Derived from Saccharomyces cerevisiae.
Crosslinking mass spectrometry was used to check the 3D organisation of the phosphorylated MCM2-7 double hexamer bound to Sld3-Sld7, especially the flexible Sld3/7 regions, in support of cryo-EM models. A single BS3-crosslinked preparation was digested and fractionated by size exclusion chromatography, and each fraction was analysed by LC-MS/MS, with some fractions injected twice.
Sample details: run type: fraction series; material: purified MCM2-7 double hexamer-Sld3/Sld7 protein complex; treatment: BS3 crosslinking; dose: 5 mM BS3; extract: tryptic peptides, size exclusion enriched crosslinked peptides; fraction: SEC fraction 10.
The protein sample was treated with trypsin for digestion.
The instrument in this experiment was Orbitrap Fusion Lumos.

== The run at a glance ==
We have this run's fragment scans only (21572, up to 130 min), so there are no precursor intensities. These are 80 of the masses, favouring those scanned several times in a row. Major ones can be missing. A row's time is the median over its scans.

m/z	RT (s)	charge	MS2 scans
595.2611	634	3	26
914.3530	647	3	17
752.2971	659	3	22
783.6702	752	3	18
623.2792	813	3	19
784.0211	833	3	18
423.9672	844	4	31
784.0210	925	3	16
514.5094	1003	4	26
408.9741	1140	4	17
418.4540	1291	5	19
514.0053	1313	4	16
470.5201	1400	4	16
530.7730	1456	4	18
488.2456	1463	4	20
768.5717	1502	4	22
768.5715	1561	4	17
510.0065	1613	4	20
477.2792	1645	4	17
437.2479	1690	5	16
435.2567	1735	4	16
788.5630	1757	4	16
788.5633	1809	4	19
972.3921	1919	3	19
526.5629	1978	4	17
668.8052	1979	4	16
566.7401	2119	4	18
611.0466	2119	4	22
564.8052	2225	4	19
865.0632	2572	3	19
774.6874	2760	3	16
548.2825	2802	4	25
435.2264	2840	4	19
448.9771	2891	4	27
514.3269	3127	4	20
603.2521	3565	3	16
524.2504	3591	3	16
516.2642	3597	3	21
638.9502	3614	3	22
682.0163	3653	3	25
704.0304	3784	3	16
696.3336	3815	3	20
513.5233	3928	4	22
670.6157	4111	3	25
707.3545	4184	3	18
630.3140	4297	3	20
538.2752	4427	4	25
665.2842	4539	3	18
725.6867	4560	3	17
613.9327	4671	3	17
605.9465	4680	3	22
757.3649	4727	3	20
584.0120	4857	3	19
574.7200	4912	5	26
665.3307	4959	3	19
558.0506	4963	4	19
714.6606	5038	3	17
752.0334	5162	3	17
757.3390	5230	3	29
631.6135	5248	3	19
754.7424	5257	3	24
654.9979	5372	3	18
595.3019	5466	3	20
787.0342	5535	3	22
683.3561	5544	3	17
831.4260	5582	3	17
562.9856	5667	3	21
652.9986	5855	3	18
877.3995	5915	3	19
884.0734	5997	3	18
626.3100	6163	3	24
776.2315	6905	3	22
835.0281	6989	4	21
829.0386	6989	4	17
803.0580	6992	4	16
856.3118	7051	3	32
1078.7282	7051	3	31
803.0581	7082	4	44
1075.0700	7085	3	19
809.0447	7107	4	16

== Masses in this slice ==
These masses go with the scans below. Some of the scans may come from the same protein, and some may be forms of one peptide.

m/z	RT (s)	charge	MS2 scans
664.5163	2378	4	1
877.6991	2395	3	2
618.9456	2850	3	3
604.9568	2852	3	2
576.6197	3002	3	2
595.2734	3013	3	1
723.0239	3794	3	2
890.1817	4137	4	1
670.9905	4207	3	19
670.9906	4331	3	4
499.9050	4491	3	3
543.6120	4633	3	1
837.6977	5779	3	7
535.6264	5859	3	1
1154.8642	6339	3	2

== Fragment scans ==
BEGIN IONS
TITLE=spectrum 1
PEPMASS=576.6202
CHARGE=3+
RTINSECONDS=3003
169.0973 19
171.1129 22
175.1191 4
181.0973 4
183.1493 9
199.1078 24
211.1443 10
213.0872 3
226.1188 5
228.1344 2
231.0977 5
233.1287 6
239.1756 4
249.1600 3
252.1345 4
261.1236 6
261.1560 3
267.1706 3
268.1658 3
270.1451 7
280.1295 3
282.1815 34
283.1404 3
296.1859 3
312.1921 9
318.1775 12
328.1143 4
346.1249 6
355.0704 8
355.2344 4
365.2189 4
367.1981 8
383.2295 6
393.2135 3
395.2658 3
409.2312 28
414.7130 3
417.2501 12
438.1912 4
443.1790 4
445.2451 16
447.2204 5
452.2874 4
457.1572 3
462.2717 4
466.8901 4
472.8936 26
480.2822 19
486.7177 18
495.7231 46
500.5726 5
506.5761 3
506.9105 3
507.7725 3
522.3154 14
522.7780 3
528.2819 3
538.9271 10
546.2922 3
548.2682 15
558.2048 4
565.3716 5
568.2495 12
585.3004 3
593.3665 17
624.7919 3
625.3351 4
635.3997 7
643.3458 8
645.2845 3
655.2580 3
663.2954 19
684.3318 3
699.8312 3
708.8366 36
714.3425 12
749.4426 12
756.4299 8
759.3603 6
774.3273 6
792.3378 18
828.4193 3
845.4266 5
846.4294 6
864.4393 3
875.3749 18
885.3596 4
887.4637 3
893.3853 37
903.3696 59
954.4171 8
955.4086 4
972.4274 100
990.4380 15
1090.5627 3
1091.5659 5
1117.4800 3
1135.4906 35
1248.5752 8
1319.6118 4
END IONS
Rank 1: unassigned

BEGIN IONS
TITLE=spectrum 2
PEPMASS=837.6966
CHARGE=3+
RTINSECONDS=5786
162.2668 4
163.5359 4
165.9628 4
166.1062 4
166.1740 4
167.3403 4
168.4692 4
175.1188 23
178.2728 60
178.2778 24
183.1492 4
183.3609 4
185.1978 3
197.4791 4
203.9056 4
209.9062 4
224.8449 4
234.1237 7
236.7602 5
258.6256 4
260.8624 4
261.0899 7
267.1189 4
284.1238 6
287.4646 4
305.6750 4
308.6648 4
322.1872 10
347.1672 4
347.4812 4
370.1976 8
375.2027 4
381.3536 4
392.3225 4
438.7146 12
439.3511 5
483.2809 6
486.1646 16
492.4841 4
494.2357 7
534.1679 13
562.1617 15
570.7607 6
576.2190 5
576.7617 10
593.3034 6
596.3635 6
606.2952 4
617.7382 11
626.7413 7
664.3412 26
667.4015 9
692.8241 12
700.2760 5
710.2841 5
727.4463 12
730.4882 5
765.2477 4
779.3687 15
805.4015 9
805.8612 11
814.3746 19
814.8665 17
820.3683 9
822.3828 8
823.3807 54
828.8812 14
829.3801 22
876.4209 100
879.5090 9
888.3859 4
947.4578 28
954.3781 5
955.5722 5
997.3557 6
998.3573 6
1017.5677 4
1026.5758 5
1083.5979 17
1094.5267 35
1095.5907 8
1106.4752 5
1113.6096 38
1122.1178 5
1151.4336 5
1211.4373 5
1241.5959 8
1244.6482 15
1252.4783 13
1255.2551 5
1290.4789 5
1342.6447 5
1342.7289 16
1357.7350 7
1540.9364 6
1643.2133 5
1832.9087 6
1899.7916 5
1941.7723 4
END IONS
Rank 1: MEGSTGFDGDATTFFAPDAVFGDR (0.99)
Protein: DNA replication licensing factor MCM3 (MCM3, P24279)
Identified fragments:
- 876.4209: y8
- 1094.5267: y10
- 947.4578: y9
- 664.3412: y6
- 175.1188: y1
- 779.3687: y7
- 1252.4783: b13-H2O
- 438.7146: y8^2+
- 1241.5959: y11
- 261.0899: b2
- 494.2357: y4
- 284.1238: APD internal
- 998.3573: b10 13C
- 997.3557: b10
- 593.3034: y5
- 1151.4336: b12-H2O
- 1342.6447: y12
- 710.2841: b7
- 347.1672: y3
- 375.2027: AVFG internal

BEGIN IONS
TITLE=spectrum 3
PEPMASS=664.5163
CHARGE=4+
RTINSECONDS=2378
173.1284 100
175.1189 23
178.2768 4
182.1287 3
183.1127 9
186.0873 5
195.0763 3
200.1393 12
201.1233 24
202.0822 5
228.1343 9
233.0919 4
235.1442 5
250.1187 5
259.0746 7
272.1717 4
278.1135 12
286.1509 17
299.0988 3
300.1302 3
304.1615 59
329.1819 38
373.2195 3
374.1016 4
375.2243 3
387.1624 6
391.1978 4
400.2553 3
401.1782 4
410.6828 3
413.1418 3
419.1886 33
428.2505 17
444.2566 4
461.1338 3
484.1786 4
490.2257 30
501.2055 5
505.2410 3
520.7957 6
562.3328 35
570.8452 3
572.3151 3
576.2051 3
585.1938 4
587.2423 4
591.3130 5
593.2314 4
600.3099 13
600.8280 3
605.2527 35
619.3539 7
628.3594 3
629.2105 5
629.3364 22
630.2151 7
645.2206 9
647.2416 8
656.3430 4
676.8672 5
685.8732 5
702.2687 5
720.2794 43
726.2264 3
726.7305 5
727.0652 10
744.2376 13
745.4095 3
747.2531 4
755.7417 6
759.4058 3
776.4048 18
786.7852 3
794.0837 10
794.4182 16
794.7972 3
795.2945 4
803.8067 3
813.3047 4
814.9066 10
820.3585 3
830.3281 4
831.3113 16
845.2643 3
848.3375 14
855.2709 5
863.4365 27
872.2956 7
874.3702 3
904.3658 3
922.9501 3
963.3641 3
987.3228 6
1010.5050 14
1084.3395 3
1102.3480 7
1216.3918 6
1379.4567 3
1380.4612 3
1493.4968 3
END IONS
Rank 1: SIQVYNSNNAANYNDDQDDADER, carrying an aluminium ion in place of three protons (+23.958 Da) at an undetermined site (0.90)
Protein: DNA replication licensing factor MCM3 (MCM3, P24279)
Identified fragments:
- 173.1284: a2
- 304.1615: y2
- 720.2794: y6
- 329.1819: b3
- 605.2527: y5
- 419.1886: y3
- 490.2257: y4
- 201.1233: b2
- 175.1189: y1
- 428.2505: b4
- 286.1509: y2-H2O
- 831.3113: y7-NH3
- 848.3375: y7
- 200.1393: QV-CO internal
- 278.1135: YN internal
- 228.1343: QV internal
- 183.1127: b2-H2O
- 1102.3480: y9
- 987.3228: y8
- 1216.3918: y10
- 387.1624: SNNA internal
- 202.0822: NS internal
- 186.0873: NA internal
- 250.1187: YN-CO internal
- 702.2687: y6-H2O
- 591.3130: b5
- 830.3281: y7-H2O
- 391.1978: QVY internal
- 401.1782: y3-H2O
- 587.2423: y5-H2O
- 747.2531: y12^2+
- 300.1302: NNA internal
- 1380.4612: y11 13C
- 1379.4567: y11
- 1084.3395: y9-H2O
- 505.2410: QVYN internal
- 400.2553: a4
- 1493.4968: y12

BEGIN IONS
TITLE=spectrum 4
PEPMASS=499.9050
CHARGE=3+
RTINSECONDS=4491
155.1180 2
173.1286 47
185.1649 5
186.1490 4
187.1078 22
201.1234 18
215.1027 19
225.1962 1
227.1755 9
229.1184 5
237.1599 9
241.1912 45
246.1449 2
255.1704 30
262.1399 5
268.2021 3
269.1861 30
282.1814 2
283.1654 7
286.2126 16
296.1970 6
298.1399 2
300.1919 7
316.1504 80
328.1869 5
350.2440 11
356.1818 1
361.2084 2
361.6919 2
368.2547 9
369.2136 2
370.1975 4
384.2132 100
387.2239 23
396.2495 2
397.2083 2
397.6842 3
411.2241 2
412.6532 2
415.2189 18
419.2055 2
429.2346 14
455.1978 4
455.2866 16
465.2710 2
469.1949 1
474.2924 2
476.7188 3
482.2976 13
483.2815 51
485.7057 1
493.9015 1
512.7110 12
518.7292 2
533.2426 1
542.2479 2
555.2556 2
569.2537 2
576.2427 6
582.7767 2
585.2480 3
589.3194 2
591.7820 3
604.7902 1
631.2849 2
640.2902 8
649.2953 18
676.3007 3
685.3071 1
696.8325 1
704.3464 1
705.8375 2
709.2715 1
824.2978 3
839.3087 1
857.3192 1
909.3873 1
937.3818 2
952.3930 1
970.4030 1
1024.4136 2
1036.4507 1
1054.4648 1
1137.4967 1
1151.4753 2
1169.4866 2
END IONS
Rank 1: SIDVILDDDLVDK + a calcium ion in place of two protons (+37.947 Da) (site open) (0.90)
Protein: DNA replication licensing factor MCM3 (MCM3, P24279)
Identified fragments:
- 316.1504: b3
- 173.1286: a2
- 387.2239: a4
- 201.1234: b2
- 415.2189: b4
- 649.2953: y11^2+
- 640.2902: y11-H2O^2+
- 262.1399: y2
- 328.1869: IDV internal
- 591.7820: y10^2+
- 397.2083: b4-H2O
- 361.2084: y3
- 589.3194: y5
- 298.1399: b3-H2O
- 582.7767: y10-H2O^2+
- 474.2924: y4
- 705.8375: y12^2+
- 542.2479: y9^2+
- 1024.4136: b9
- 493.9015: prec-H2O^3+
- 704.3464: y6
- 970.4030: y8
- 857.3192: y7
- 1137.4967: b10
- 952.3930: y8-H2O
- 839.3087: y7-H2O
- 485.7057: y8^2+
- 533.2426: y9-H2O^2+
- 696.8325: y12-H2O^2+
- 909.3873: b8

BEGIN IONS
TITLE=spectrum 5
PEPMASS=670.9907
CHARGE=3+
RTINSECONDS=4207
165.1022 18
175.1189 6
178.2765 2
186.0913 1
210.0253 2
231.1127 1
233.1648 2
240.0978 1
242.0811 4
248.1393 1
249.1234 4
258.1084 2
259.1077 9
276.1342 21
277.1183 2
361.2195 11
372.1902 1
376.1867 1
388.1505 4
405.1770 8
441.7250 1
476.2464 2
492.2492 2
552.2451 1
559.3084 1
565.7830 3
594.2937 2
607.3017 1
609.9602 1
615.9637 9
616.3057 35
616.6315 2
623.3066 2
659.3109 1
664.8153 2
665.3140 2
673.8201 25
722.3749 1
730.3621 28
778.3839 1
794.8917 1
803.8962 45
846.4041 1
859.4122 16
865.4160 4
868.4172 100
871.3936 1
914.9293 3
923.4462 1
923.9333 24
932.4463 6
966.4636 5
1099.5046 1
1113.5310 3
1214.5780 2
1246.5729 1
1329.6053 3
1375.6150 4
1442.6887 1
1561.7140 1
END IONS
Rank 1: FQEFLDTFTSYRDSVR (0.99)
Protein: DNA replication licensing factor MCM3 (MCM3, P24279)
Identified fragments:
- 868.4172: y14^2+
- 803.8962: y13^2+
- 616.3057: y10^2+
- 730.3621: y12^2+
- 673.8201: y11^2+
- 923.9333: y15-NH3^2+
- 276.1342: b2
- 859.4122: y14-H2O^2+
- 361.2195: y3
- 259.1077: b2-NH3
- 405.1770: b3
- 175.1189: y1
- 932.4463: y15^2+
- 966.4636: y8-NH3
- 865.4160: y7-NH3
- 249.1234: TF internal
- 388.1505: b3-NH3
- 565.7830: y9^2+
- 1329.6053: y11-NH3
- 1113.5310: y9-NH3
- 258.1084: QE internal
- 665.3140: prec-NH3^3+
- 1214.5780: y10-NH3
- 277.1183: EF internal
- 476.2464: y4
- 664.8153: y11-H2O^2+
- 492.2492: y8^2+
- 231.1127: TF-H2O internal
- 794.8917: y13-H2O^2+
- 607.3017: y10-H2O^2+
- 778.3839: y6-NH3
- 240.0978: QE-H2O internal
- 923.4462: y15-H2O^2+
- 441.7250: y7^2+
- 248.1393: a2
- 1442.6887: y12-NH3
- 376.1867: FLD internal
- 552.2451: b4

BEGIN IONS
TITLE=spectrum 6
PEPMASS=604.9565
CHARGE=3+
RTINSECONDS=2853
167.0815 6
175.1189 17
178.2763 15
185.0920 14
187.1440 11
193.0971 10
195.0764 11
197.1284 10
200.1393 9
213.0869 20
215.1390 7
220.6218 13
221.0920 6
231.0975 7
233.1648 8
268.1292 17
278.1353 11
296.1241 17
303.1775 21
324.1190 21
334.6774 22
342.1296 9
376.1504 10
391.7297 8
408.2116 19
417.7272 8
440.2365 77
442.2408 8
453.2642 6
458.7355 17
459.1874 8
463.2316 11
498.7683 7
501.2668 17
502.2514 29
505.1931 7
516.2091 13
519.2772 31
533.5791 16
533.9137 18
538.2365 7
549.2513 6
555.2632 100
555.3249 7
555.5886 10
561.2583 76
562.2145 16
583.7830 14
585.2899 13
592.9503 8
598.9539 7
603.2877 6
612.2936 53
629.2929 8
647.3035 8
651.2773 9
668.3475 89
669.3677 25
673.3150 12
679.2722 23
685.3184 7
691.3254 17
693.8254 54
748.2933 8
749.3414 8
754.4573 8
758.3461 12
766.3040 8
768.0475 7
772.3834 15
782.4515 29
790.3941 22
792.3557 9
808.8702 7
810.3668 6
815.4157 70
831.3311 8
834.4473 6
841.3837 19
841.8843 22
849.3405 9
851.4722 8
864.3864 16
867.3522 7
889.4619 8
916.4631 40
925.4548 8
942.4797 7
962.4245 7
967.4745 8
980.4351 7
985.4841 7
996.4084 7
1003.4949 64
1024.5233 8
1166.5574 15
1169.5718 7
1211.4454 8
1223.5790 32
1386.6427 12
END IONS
Rank 1: LT[Dehydrated]TEYGYSTFIDHQR (0.55); LTT[Dehydrated]EYGYSTFIDHQR (0.25); LTTE[Dehydrated]YGYSTFIDHQR (0.10)
The doubt is over which residue is modified.
Protein: DNA replication licensing factor MCM3 (MCM3, P24279)
Identified fragments (first sequence):
- 555.2632: y4
- 668.3475: y5
- 440.2365: y3
- 815.4157: y6
- 1003.4949: y8
- 693.8254: y11^2+
- 612.2936: y10^2+
- 916.4631: y7
- 1223.5790: y10
- 502.2514: y8^2+
- 334.6774: y5^2+
- 841.8843: y14-H2O^2+ 13C
- 303.1775: y2
- 213.0869: TE-H2O internal
- 841.3837: y14-H2O^2+
- 408.2116: y6^2+
- 458.7355: y7^2+
- 175.1189: y1
- 1166.5574: y9
- 185.0920: T[Dehydrated]T internal
- 583.7830: y9^2+
- 220.6218: y3^2+
- 1386.6427: y11
- 758.3461: y12^2+
- 278.1353: y4^2+
- 193.0971: YG-CO internal
- 197.1284: b2
- 792.3557: b7-H2O
- 749.3414: y12-H2O^2+
- 629.2929: b6-H2O
- 647.3035: b6
- 598.9539: prec-H2O^3+
- 980.4351: b9-H2O
- 538.2365: y4-NH3
- 985.4841: y8-H2O
- 808.8702: y13^2+
- 685.3184: y11-NH3^2+
- 231.0975: TE internal
- 167.0815: T[Dehydrated]T-H2O internal
- 221.0920: YG internal
- 810.3668: b7
- 603.2877: y10-H2O^2+

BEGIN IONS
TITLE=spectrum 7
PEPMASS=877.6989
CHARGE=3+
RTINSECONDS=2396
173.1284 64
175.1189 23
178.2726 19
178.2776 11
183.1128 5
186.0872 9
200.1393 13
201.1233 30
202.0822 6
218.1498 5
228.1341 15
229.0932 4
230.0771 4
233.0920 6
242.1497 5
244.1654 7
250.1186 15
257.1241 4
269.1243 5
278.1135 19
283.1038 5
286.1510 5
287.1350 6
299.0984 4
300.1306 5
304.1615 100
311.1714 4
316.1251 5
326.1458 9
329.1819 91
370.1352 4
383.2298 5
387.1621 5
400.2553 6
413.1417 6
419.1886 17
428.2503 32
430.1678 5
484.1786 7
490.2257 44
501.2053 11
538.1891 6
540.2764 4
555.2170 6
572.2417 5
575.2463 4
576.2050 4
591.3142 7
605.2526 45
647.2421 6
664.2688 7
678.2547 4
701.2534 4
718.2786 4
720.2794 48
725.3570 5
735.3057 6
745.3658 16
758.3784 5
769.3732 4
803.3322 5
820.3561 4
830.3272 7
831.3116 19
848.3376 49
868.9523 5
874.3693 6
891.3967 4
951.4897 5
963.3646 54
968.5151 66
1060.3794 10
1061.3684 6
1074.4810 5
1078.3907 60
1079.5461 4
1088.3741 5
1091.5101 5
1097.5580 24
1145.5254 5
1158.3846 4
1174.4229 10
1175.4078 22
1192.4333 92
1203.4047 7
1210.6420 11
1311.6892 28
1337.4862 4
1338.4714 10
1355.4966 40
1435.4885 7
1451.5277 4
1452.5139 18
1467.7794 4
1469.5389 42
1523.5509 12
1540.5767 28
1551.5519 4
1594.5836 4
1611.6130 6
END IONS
Compared with scan 3, this peptide measures about 23.96 Da lighter. Recurring here: that scan's b5, y1, y2, y3, y4, y5, y6 and y7. Moved by the same mass: scan 3's y8 to 963.3646, y9 to 1078.3907, y10 to 1192.4333, y11 to 1355.4966, y12 to 1469.5389.
Rank 1: SIQVYNSNNAANYNDDQDDADER (0.99)
Protein: DNA replication licensing factor MCM3 (MCM3, P24279)
Identified fragments:
- 304.1615: y2
- 1192.4333: y10
- 329.1819: b3
- 173.1284: a2
- 1078.3907: y9
- 963.3646: y8
- 848.3376: y7
- 720.2794: y6
- 605.2526: y5
- 490.2257: y4
- 1469.5389: y12
- 1355.4966: y11
- 428.2503: b4
- 201.1233: b2
- 1540.5767: y13
- 175.1189: y1
- 1175.4078: y10-NH3
- 831.3116: y7-NH3
- 278.1135: YN internal
- 1452.5139: y12-NH3
- 419.1886: y3
- 228.1341: QV internal
- 250.1186: YN-CO internal
- 200.1393: QV-CO internal
- 1523.5509: y13-NH3
- 1060.3794: y9-H2O
- 1338.4714: y11-NH3
- 1174.4229: y10-H2O
- 186.0872: NA internal
- 591.3142: b5
- 830.3272: y7-H2O
- 202.0822: NS internal
- 1061.3684: y9-NH3
- 400.2553: a4
- 287.1350: y2-NH3
- 1611.6130: y14
- 242.1497: IQ internal
- 1145.5254: b11-NH3
- 387.1621: SNNA internal
- 183.1128: b2-H2O
- 300.1306: NNA internal
- 1074.4810: b10-NH3
- 316.1251: NSN internal
- 286.1510: y2-H2O
- 1091.5101: b10
- 430.1678: NSNN internal
- 1594.5836: y14-NH3
- 257.1241: NAA internal
- 229.0932: NN internal
- 1337.4862: y11-H2O
- 311.1714: b3-H2O
- 1451.5277: y12-H2O
- 678.2547: y11^2+
- 230.0771: ND internal

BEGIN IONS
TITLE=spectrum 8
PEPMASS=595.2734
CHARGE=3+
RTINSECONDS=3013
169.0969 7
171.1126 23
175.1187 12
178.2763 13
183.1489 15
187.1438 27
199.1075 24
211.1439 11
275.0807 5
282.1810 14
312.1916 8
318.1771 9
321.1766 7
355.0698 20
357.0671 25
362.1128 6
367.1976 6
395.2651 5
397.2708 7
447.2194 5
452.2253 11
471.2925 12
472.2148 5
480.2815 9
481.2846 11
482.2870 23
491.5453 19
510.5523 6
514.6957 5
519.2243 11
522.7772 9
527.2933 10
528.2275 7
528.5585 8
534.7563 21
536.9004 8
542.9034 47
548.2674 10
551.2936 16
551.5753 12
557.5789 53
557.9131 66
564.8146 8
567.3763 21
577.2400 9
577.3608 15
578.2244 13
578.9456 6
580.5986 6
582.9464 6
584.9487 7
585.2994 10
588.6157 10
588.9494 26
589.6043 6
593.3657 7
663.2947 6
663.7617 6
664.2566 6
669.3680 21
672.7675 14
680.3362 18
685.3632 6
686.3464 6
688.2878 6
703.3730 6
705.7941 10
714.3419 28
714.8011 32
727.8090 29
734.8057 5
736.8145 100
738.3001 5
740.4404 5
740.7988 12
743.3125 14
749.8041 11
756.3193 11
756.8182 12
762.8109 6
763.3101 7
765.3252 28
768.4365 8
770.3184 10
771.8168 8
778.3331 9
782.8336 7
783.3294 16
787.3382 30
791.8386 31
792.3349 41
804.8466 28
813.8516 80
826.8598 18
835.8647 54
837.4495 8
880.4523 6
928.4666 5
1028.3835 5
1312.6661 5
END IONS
Rank 1: IPTPAIYPTEDTEGNK plus a calcium ion in place of two protons (+37.947 Da), site not determined (0.90)
Protein: DNA replication licensing factor MCM3 (MCM3, P24279)
Identified fragments:
- 736.8145: y13^2+
- 557.9131: y15^3+ 13C
- 835.8647: y15^2+
- 557.5789: y15^3+
- 787.3382: y14^2+
- 727.8090: y13-H2O^2+
- 491.5453: y13^3+
- 826.8598: y15-H2O^2+
- 183.1489: a2
- 282.1810: PAI internal
- 211.1439: b2
- 548.2674: y5
- 778.3331: y14-H2O^2+
- 318.1771: y3
- 480.2815: b5
- 312.1916: b3
- 593.3657: b6
- 663.2947: y6
- 367.1976: PTPA internal
- 688.2878: y12^2+
- 1028.3835: y9
- 514.6957: y9^2+
- 447.2194: y4

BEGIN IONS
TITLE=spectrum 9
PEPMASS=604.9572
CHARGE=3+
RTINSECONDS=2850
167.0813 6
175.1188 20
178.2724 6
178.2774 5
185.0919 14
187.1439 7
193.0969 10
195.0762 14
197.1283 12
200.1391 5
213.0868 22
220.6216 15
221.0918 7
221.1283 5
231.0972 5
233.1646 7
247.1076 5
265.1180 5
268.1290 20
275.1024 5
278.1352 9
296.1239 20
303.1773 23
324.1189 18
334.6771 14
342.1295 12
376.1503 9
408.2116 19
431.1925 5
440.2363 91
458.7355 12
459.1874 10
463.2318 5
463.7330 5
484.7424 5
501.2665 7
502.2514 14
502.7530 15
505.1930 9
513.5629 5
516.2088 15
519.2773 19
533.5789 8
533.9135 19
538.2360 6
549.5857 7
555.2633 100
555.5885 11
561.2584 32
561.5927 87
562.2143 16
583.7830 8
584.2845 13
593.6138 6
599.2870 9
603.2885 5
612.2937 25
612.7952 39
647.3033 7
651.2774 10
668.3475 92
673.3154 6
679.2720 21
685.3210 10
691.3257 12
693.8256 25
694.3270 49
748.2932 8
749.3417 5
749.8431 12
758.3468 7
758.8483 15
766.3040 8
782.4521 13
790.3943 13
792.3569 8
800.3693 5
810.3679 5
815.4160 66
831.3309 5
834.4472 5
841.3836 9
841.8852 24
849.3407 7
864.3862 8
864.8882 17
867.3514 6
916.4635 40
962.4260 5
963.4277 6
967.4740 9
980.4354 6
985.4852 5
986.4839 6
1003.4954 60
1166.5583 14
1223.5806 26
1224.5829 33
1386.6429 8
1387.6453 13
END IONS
Rank 1: LT[Dehydrated]TEYGYSTFIDHQR (0.55); LTT[Dehydrated]EYGYSTFIDHQR (0.25); LTTE[Dehydrated]YGYSTFIDHQR (0.10)
The doubt is over which residue is modified.
Protein: DNA replication licensing factor MCM3 (MCM3, P24279)
Identified fragments (first sequence):
- 555.2633: y4
- 668.3475: y5
- 440.2363: y3
- 815.4160: y6
- 1003.4954: y8
- 916.4635: y7
- 1224.5829: y10 13C
- 1223.5806: y10
- 612.2937: y10^2+
- 693.8256: y11^2+
- 303.1773: y2
- 213.0868: TE-H2O internal
- 175.1188: y1
- 408.2116: y6^2+
- 220.6216: y3^2+
- 502.7530: y8^2+ 13C
- 1166.5583: y9
- 502.2514: y8^2+
- 185.0919: T[Dehydrated]T internal
- 334.6771: y5^2+
- 197.1283: b2
- 458.7355: y7^2+
- 193.0969: YG-CO internal
- 278.1352: y4^2+
- 599.2870: prec-NH3^3+
- 841.3836: y14-H2O^2+
- 792.3569: b7-H2O
- 1386.6429: y11
- 583.7830: y9^2+
- 647.3033: b6
- 221.0918: YG internal
- 758.3468: y12^2+
- 980.4354: b9-H2O
- 986.4839: y8-H2O 13C
- 167.0813: T[Dehydrated]T-H2O internal
- 538.2360: y4-NH3
- 749.3417: y12-H2O^2+
- 985.4852: y8-H2O
- 603.2885: y10-H2O^2+
- 231.0972: TE internal
- 810.3679: b7

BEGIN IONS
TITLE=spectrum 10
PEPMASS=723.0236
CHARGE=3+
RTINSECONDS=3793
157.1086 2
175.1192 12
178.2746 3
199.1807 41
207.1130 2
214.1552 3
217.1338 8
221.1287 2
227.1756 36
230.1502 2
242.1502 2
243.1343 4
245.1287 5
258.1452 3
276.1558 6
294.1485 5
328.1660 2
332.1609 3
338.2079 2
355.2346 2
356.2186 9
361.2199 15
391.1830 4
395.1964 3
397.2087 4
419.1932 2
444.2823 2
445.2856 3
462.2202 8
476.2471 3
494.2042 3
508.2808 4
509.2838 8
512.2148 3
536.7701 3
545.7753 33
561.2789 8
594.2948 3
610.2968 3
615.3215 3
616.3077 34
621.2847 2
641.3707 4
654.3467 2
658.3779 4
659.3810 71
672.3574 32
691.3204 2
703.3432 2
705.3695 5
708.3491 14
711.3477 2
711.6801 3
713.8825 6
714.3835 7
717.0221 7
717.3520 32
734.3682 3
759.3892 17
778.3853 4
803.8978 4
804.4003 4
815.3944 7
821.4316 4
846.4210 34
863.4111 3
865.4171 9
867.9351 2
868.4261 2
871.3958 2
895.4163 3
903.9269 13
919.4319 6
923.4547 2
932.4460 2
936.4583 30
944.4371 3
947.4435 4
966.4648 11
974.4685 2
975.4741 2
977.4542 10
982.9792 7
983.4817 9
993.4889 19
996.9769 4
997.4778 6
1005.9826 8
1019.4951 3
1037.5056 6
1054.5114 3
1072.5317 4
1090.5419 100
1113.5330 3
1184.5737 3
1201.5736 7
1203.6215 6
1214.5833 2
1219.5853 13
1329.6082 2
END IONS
Relative to scan 5, this peptide measures about 156.10 Da heavier. The peaks in common include scan 5's y1, y3, y4, y10^2+, y13^2+, y14^2+ and y15^2+. Moved by the same mass: scan 5's b3 to 561.2789 (b4 here), b4 to 708.3491 (b5 here).
Rank 1: RFQEFLDTFTSYRDSVR (0.99)
Protein: DNA replication licensing factor MCM3 (MCM3, P24279)
Identified fragments:
- 846.4210: b13^2+
- 616.3077: y10^2+
- 717.3520: prec-NH3^3+
- 936.4583: b7
- 361.2199: y3
- 708.3491: b5
- 903.9269: b14^2+
- 175.1192: y1
- 966.4648: y8-NH3
- 865.4171: y7-NH3
- 561.2789: b4
- 1005.9826: y16^2+
- 717.0221: prec-H2O^3+
- 997.4778: y16-NH3^2+
- 1037.5056: b8
- 919.4319: b7-NH3
- 804.4003: b6-NH3
- 996.9769: b16^2+
- 803.8978: y13^2+
- 821.4316: b6
- 947.4435: b15^2+
- 778.3853: y6-NH3
- 1019.4951: b8-H2O
- 1113.5330: y9-NH3
- 476.2471: y4
- 1184.5737: b9
- 895.4163: b14-NH3^2+
- 615.3215: y5-NH3
- 868.4261: y14^2+
- 932.4460: y15^2+
- 157.1086: y1-H2O
- 1214.5833: y10-NH3
- 1329.6082: y11-NH3
- 691.3204: b5-NH3

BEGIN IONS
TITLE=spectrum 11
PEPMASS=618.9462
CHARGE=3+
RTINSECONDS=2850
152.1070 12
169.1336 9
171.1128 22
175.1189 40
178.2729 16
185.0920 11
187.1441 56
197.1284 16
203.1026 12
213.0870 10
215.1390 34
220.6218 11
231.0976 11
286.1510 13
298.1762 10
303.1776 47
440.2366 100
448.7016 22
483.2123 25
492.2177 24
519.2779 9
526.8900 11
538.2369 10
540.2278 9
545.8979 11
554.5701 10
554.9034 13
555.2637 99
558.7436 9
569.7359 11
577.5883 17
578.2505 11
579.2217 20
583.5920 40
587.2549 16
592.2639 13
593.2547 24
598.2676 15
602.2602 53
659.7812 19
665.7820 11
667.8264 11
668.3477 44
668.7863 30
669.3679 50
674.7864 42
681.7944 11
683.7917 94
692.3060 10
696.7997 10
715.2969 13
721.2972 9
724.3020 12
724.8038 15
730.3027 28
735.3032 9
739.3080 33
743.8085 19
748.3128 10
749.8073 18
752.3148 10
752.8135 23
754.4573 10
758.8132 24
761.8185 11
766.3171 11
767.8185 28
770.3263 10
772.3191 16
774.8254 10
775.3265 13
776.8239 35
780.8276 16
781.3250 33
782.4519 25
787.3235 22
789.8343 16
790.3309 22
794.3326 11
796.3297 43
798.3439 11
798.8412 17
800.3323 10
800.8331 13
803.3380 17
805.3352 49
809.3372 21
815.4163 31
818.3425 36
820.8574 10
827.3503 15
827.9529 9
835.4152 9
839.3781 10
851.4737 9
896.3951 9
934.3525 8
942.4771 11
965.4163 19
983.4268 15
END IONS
Rank 1: LTTEYGYSTFIDHQR with an aluminium ion in place of three protons (+23.958 Da) (unlocalised) (0.90)
Protein: DNA replication licensing factor MCM3 (MCM3, P24279)
Identified fragments:
- 440.2366: y3
- 555.2637: y4
- 187.1441: a2
- 303.1776: y2
- 668.3477: y5
- 175.1189: y1
- 776.8239: b13^2+
- 215.1390: b2
- 815.4163: y6
- 767.8185: b13-H2O^2+
- 197.1284: b2-H2O
- 286.1510: y2-NH3
- 761.8185: y12-NH3^2+
- 220.6218: y3^2+
- 770.3263: y12^2+
- 820.8574: y13^2+
- 538.2369: y4-NH3
- 298.1762: b3-H2O

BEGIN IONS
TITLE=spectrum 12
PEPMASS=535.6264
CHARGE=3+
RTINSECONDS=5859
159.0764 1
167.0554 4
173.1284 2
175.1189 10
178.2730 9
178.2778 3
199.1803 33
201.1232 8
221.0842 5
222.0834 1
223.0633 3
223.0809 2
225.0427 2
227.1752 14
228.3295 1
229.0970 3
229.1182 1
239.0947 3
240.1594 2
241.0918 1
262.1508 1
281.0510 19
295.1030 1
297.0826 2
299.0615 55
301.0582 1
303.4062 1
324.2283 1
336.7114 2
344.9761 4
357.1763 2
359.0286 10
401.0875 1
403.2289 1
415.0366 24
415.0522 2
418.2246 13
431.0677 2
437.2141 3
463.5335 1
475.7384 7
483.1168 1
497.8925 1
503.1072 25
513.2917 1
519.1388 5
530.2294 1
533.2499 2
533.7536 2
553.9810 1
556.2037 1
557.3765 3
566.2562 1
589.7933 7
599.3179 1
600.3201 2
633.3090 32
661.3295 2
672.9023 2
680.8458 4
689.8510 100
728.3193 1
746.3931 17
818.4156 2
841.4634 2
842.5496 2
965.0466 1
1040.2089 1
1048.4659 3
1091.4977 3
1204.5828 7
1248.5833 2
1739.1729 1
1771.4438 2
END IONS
Rank 1: IIISLDDLREFDR (0.99)
Protein: DNA replication licensing factor MCM3 (MCM3, P24279)
Identified fragments:
- 689.8510: y11^2+
- 199.1803: a2
- 633.3090: y10^2+
- 746.3931: y12^2+
- 227.1752: b2
- 418.2246: y6^2+
- 175.1189: y1
- 201.1232: IS internal
- 475.7384: y7^2+
- 589.7933: y9^2+
- 680.8458: y11-H2O^2+
- 437.2141: y3
- 1048.4659: y8-NH3
- 1248.5833: y10-NH3
- 818.4156: y6-NH3
- 533.7536: y8^2+ 13C
- 173.1284: IS-CO internal
- 533.2499: y8^2+
- 566.2562: y4
- 229.1182: LD internal

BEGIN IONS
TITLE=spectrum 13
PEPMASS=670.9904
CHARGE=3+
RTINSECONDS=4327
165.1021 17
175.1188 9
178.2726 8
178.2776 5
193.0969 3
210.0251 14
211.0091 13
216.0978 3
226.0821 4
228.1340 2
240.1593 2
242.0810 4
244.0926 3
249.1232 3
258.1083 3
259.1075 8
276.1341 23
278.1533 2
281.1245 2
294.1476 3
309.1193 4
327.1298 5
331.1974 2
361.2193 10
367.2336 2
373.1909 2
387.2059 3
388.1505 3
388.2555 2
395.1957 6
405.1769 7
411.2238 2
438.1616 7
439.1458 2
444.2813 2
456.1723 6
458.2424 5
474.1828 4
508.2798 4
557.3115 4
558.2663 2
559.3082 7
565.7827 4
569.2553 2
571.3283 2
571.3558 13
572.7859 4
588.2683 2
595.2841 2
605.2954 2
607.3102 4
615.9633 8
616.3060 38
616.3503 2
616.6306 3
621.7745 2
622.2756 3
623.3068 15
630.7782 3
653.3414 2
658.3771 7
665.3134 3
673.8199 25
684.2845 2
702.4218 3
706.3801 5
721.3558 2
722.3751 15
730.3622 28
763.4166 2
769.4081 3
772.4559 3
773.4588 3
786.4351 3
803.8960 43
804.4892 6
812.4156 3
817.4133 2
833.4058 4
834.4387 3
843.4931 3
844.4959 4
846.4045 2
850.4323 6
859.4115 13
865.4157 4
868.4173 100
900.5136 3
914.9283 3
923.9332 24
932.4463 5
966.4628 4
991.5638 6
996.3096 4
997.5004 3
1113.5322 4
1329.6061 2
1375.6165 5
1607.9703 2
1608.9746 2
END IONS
Same precursor as scan 5, but 2 min later. The peaks in common include that scan's y3, y9^2+, y10^2+, y11^2+, y12^2+, y13^2+, y14^2+ and y15^2+.
Rank 1: FQEFLDTFTSYRDSVR (0.99)
Protein: DNA replication licensing factor MCM3 (MCM3, P24279)
Identified fragments:
- 868.4173: y14^2+
- 803.8960: y13^2+
- 616.3060: y10^2+
- 730.3622: y12^2+
- 673.8199: y11^2+
- 923.9332: y15-NH3^2+
- 276.1341: b2
- 859.4115: y14-H2O^2+
- 361.2193: y3
- 175.1188: y1
- 259.1075: b2-NH3
- 405.1769: b3
- 932.4463: y15^2+
- 966.4628: y8-NH3
- 565.7827: y9^2+
- 865.4157: y7-NH3
- 1113.5322: y9-NH3
- 665.3134: prec-NH3^3+
- 258.1083: QE internal
- 388.1505: b3-NH3
- 249.1232: TF internal
- 1329.6061: y11-NH3
- 721.3558: y12-H2O^2+

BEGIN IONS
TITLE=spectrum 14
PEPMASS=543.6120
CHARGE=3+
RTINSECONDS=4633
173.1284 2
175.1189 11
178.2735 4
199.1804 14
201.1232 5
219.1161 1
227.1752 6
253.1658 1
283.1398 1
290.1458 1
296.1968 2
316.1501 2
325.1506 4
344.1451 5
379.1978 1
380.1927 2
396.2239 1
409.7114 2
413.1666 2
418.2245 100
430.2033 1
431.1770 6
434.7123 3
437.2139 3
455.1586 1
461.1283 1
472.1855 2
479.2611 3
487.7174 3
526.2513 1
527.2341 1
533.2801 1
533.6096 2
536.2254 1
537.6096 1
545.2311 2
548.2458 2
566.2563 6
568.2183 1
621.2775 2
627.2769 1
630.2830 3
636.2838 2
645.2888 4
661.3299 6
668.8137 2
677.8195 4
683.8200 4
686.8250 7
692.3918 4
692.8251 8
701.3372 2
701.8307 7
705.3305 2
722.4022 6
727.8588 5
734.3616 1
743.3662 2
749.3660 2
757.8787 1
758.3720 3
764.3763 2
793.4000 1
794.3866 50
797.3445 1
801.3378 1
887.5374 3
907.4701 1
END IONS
Compared with scan 12, this peptide measures about 23.96 Da heavier. The peaks in common include scan 12's b2, y1, y3, y4 and y6^2+. Moved by the same mass, divided by the ion's charge: scan 12's y7^2+ to 487.7174, y8^2+ to 545.2311, y10^2+ to 645.2888, y11^2+ to 701.8307, y12^2+ to 758.3720.
Rank 1: IIISLDDLREFDR and an aluminium ion in place of three protons (+23.958 Da), position not fixed by the fragments (0.90)
Protein: DNA replication licensing factor MCM3 (MCM3, P24279)
Identified fragments:
- 418.2245: y6^2+
- 794.3866: b7
- 199.1804: a2
- 175.1189: y1
- 692.8251: y11-H2O^2+
- 701.8307: y11^2+
- 227.1752: b2
- 566.2563: y4
- 727.8588: b12^2+
- 201.1232: IS internal
- 645.2888: y10^2+
- 437.2139: y3
- 758.3720: y12^2+
- 487.7174: y7^2+
- 636.2838: y10-H2O^2+
- 173.1284: IS-CO internal
- 548.2458: y4-H2O
- 409.7114: y6-NH3^2+
- 749.3660: y12-H2O^2+
- 705.3305: y5-NH3
- 545.2311: y8^2+
- 316.1501: SLD internal
- 907.4701: b8
- 537.6096: prec-H2O^3+
- 290.1458: y2
- 536.2254: y8-H2O^2+

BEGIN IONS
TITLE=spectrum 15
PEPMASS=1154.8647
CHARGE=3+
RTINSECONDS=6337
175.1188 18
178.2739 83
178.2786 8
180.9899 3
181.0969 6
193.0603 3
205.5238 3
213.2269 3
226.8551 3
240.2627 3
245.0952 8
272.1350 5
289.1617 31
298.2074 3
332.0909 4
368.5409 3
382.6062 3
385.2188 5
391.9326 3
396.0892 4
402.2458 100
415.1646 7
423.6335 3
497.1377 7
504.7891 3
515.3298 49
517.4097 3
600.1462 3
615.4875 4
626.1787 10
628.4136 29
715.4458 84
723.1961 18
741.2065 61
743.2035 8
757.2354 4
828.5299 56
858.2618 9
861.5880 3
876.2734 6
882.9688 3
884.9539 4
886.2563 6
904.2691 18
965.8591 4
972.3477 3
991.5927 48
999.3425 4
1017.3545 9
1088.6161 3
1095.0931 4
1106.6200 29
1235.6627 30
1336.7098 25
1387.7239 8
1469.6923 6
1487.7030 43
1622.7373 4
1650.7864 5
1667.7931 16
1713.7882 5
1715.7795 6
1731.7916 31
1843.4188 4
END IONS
Rank 1: VVVVTGANSGIATGSC[Carbamidomethyl]HHRVLC[Carbamidomethyl]C[Carbamidomethyl]C[Carbamidomethyl]PRT[Phospho]GGSGR (0.20); EQLS[Phospho]NY[Phospho]LS[Phospho]ARMKAIAPNLT[Phospho]QLVGELVGAR (0.20); other (0.60)
The fragments do not clearly separate these candidates.
Identified fragments (first sequence):
- 1731.7916: prec^2+
- 175.1188: y1
- 298.2074: b3

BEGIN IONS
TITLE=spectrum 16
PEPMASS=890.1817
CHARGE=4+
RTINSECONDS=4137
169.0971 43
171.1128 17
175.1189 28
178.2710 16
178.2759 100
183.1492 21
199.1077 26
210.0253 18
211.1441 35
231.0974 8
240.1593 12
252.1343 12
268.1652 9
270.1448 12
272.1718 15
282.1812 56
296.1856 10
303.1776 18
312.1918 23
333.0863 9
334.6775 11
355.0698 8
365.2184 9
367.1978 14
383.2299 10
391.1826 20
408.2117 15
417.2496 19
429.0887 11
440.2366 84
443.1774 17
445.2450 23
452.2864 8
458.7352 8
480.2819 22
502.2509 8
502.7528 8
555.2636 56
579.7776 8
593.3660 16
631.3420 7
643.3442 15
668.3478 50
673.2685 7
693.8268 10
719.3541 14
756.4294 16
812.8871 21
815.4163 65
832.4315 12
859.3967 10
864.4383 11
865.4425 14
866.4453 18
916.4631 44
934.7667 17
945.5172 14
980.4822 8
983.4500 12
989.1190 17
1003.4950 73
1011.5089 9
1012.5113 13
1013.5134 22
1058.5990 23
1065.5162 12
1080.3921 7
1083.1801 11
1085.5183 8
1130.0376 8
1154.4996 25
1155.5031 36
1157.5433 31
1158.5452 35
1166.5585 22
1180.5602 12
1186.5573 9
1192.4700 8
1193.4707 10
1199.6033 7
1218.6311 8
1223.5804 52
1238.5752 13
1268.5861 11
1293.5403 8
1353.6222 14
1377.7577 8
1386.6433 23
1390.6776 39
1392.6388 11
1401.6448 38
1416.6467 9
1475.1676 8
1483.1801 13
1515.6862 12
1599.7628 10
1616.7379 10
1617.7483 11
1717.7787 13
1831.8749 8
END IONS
Against scan 11, the neutral mass is about 1702.88 Da heavier. Recurring here: scan 11's y1, y2, y3, y4, y5 and y6.
Rank 1: IPTPAIYPTEDTEGNKLTTEYGYSTFIDHQR (0.99)
Protein: DNA replication licensing factor MCM3 (MCM3, P24279)
Identified fragments:
- 440.2366: y3
- 1003.4950: y8
- 815.4163: y6
- 282.1812: PAI internal
- 555.2636: y4
- 1223.5804: y10
- 668.3478: y5
- 916.4631: y7
- 169.0971: PA internal
- 1401.6448: y24^2+
- 211.1441: b2
- 175.1189: y1
- 199.1077: PT internal
- 445.2450: PAIY internal
- 312.1918: b3
- 1386.6433: y11
- 1166.5585: y9
- 480.2819: b5
- 1013.5134: b19-NH3^2+
- 183.1492: a2
- 303.1776: y2
- 989.1190: y25^3+
- 171.1128: PT-CO internal
- 934.7667: y24^3+
- 443.1774: PTED internal
- 756.4294: b7
- 593.3660: b6
- 408.2117: y6^2+
- 643.3442: PTPAIY internal
- 367.1978: PTPA internal
- 1483.1801: y25^2+
- 1717.7787: y14
- 1180.5602: y20^2+
- 252.1343: TPA-H2O internal
- 270.1448: TPA internal
- 1515.6862: y12
- 1065.5162: y18^2+
- 1617.7483: y13 13C
- 334.6775: y5^2+
- 1392.6388: y24-H2O^2+
- 383.2299: TPAI internal
- 1616.7379: y13
- 693.8268: y11^2+
- 859.3967: y14^2+
- 1599.7628: b15
- 502.7528: y8^2+ 13C
- 1130.0376: y19^2+
- 502.2509: y8^2+
- 458.7352: y7^2+
- 452.2864: a5
- 231.0974: TE internal
- 673.2685: PTEDTE internal

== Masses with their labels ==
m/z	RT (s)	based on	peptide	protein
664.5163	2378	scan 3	SIQVYNSNNAANYNDDQDDADER and an aluminium ion in place of three protons (+23.958 Da), position not fixed by the fragments	MCM3
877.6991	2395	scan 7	SIQVYNSNNAANYNDDQDDADER	MCM3
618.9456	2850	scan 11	LTTEYGYSTFIDHQR and an aluminium ion in place of three protons (+23.958 Da), position not fixed by the fragments	MCM3
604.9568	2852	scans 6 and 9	LT[Dehydrated]TEYGYSTFIDHQR (site uncertain)	MCM3
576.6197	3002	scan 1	unlabelled	-
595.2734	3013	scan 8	IPTPAIYPTEDTEGNK, carrying a calcium ion in place of two protons (+37.947 Da) at an undetermined site	MCM3
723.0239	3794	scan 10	RFQEFLDTFTSYRDSVR	MCM3
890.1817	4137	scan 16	IPTPAIYPTEDTEGNKLTTEYGYSTFIDHQR	MCM3
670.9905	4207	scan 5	FQEFLDTFTSYRDSVR	MCM3
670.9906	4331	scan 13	FQEFLDTFTSYRDSVR	MCM3
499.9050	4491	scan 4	SIDVILDDDLVDK with a calcium ion in place of two protons (+37.947 Da); the site is not settled	MCM3
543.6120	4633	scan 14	IIISLDDLREFDR + an aluminium ion in place of three protons (+23.958 Da) (site open)	MCM3
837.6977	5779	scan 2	MEGSTGFDGDATTFFAPDAVFGDR	MCM3
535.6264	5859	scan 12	IIISLDDLREFDR	MCM3
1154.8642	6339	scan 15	VVVVTGANSGIATGSC[Carbamidomethyl]HHRVLC[Carbamidomethyl]C[Carbamidomethyl]C[Carbamidomethyl]PRT[Phospho]GGSGR (only a guess)	-

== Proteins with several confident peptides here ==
- Scans 2, 3, 4, 5, 6, 7, 8, 9, 10, 11, 12, 13, 14 and 16: 9 peptides of DNA replication licensing factor MCM3 (MCM3, P24279). These scans cover residues 1-24, 27-66, 96-108, 225-255 and 273-285 of its 971 residues.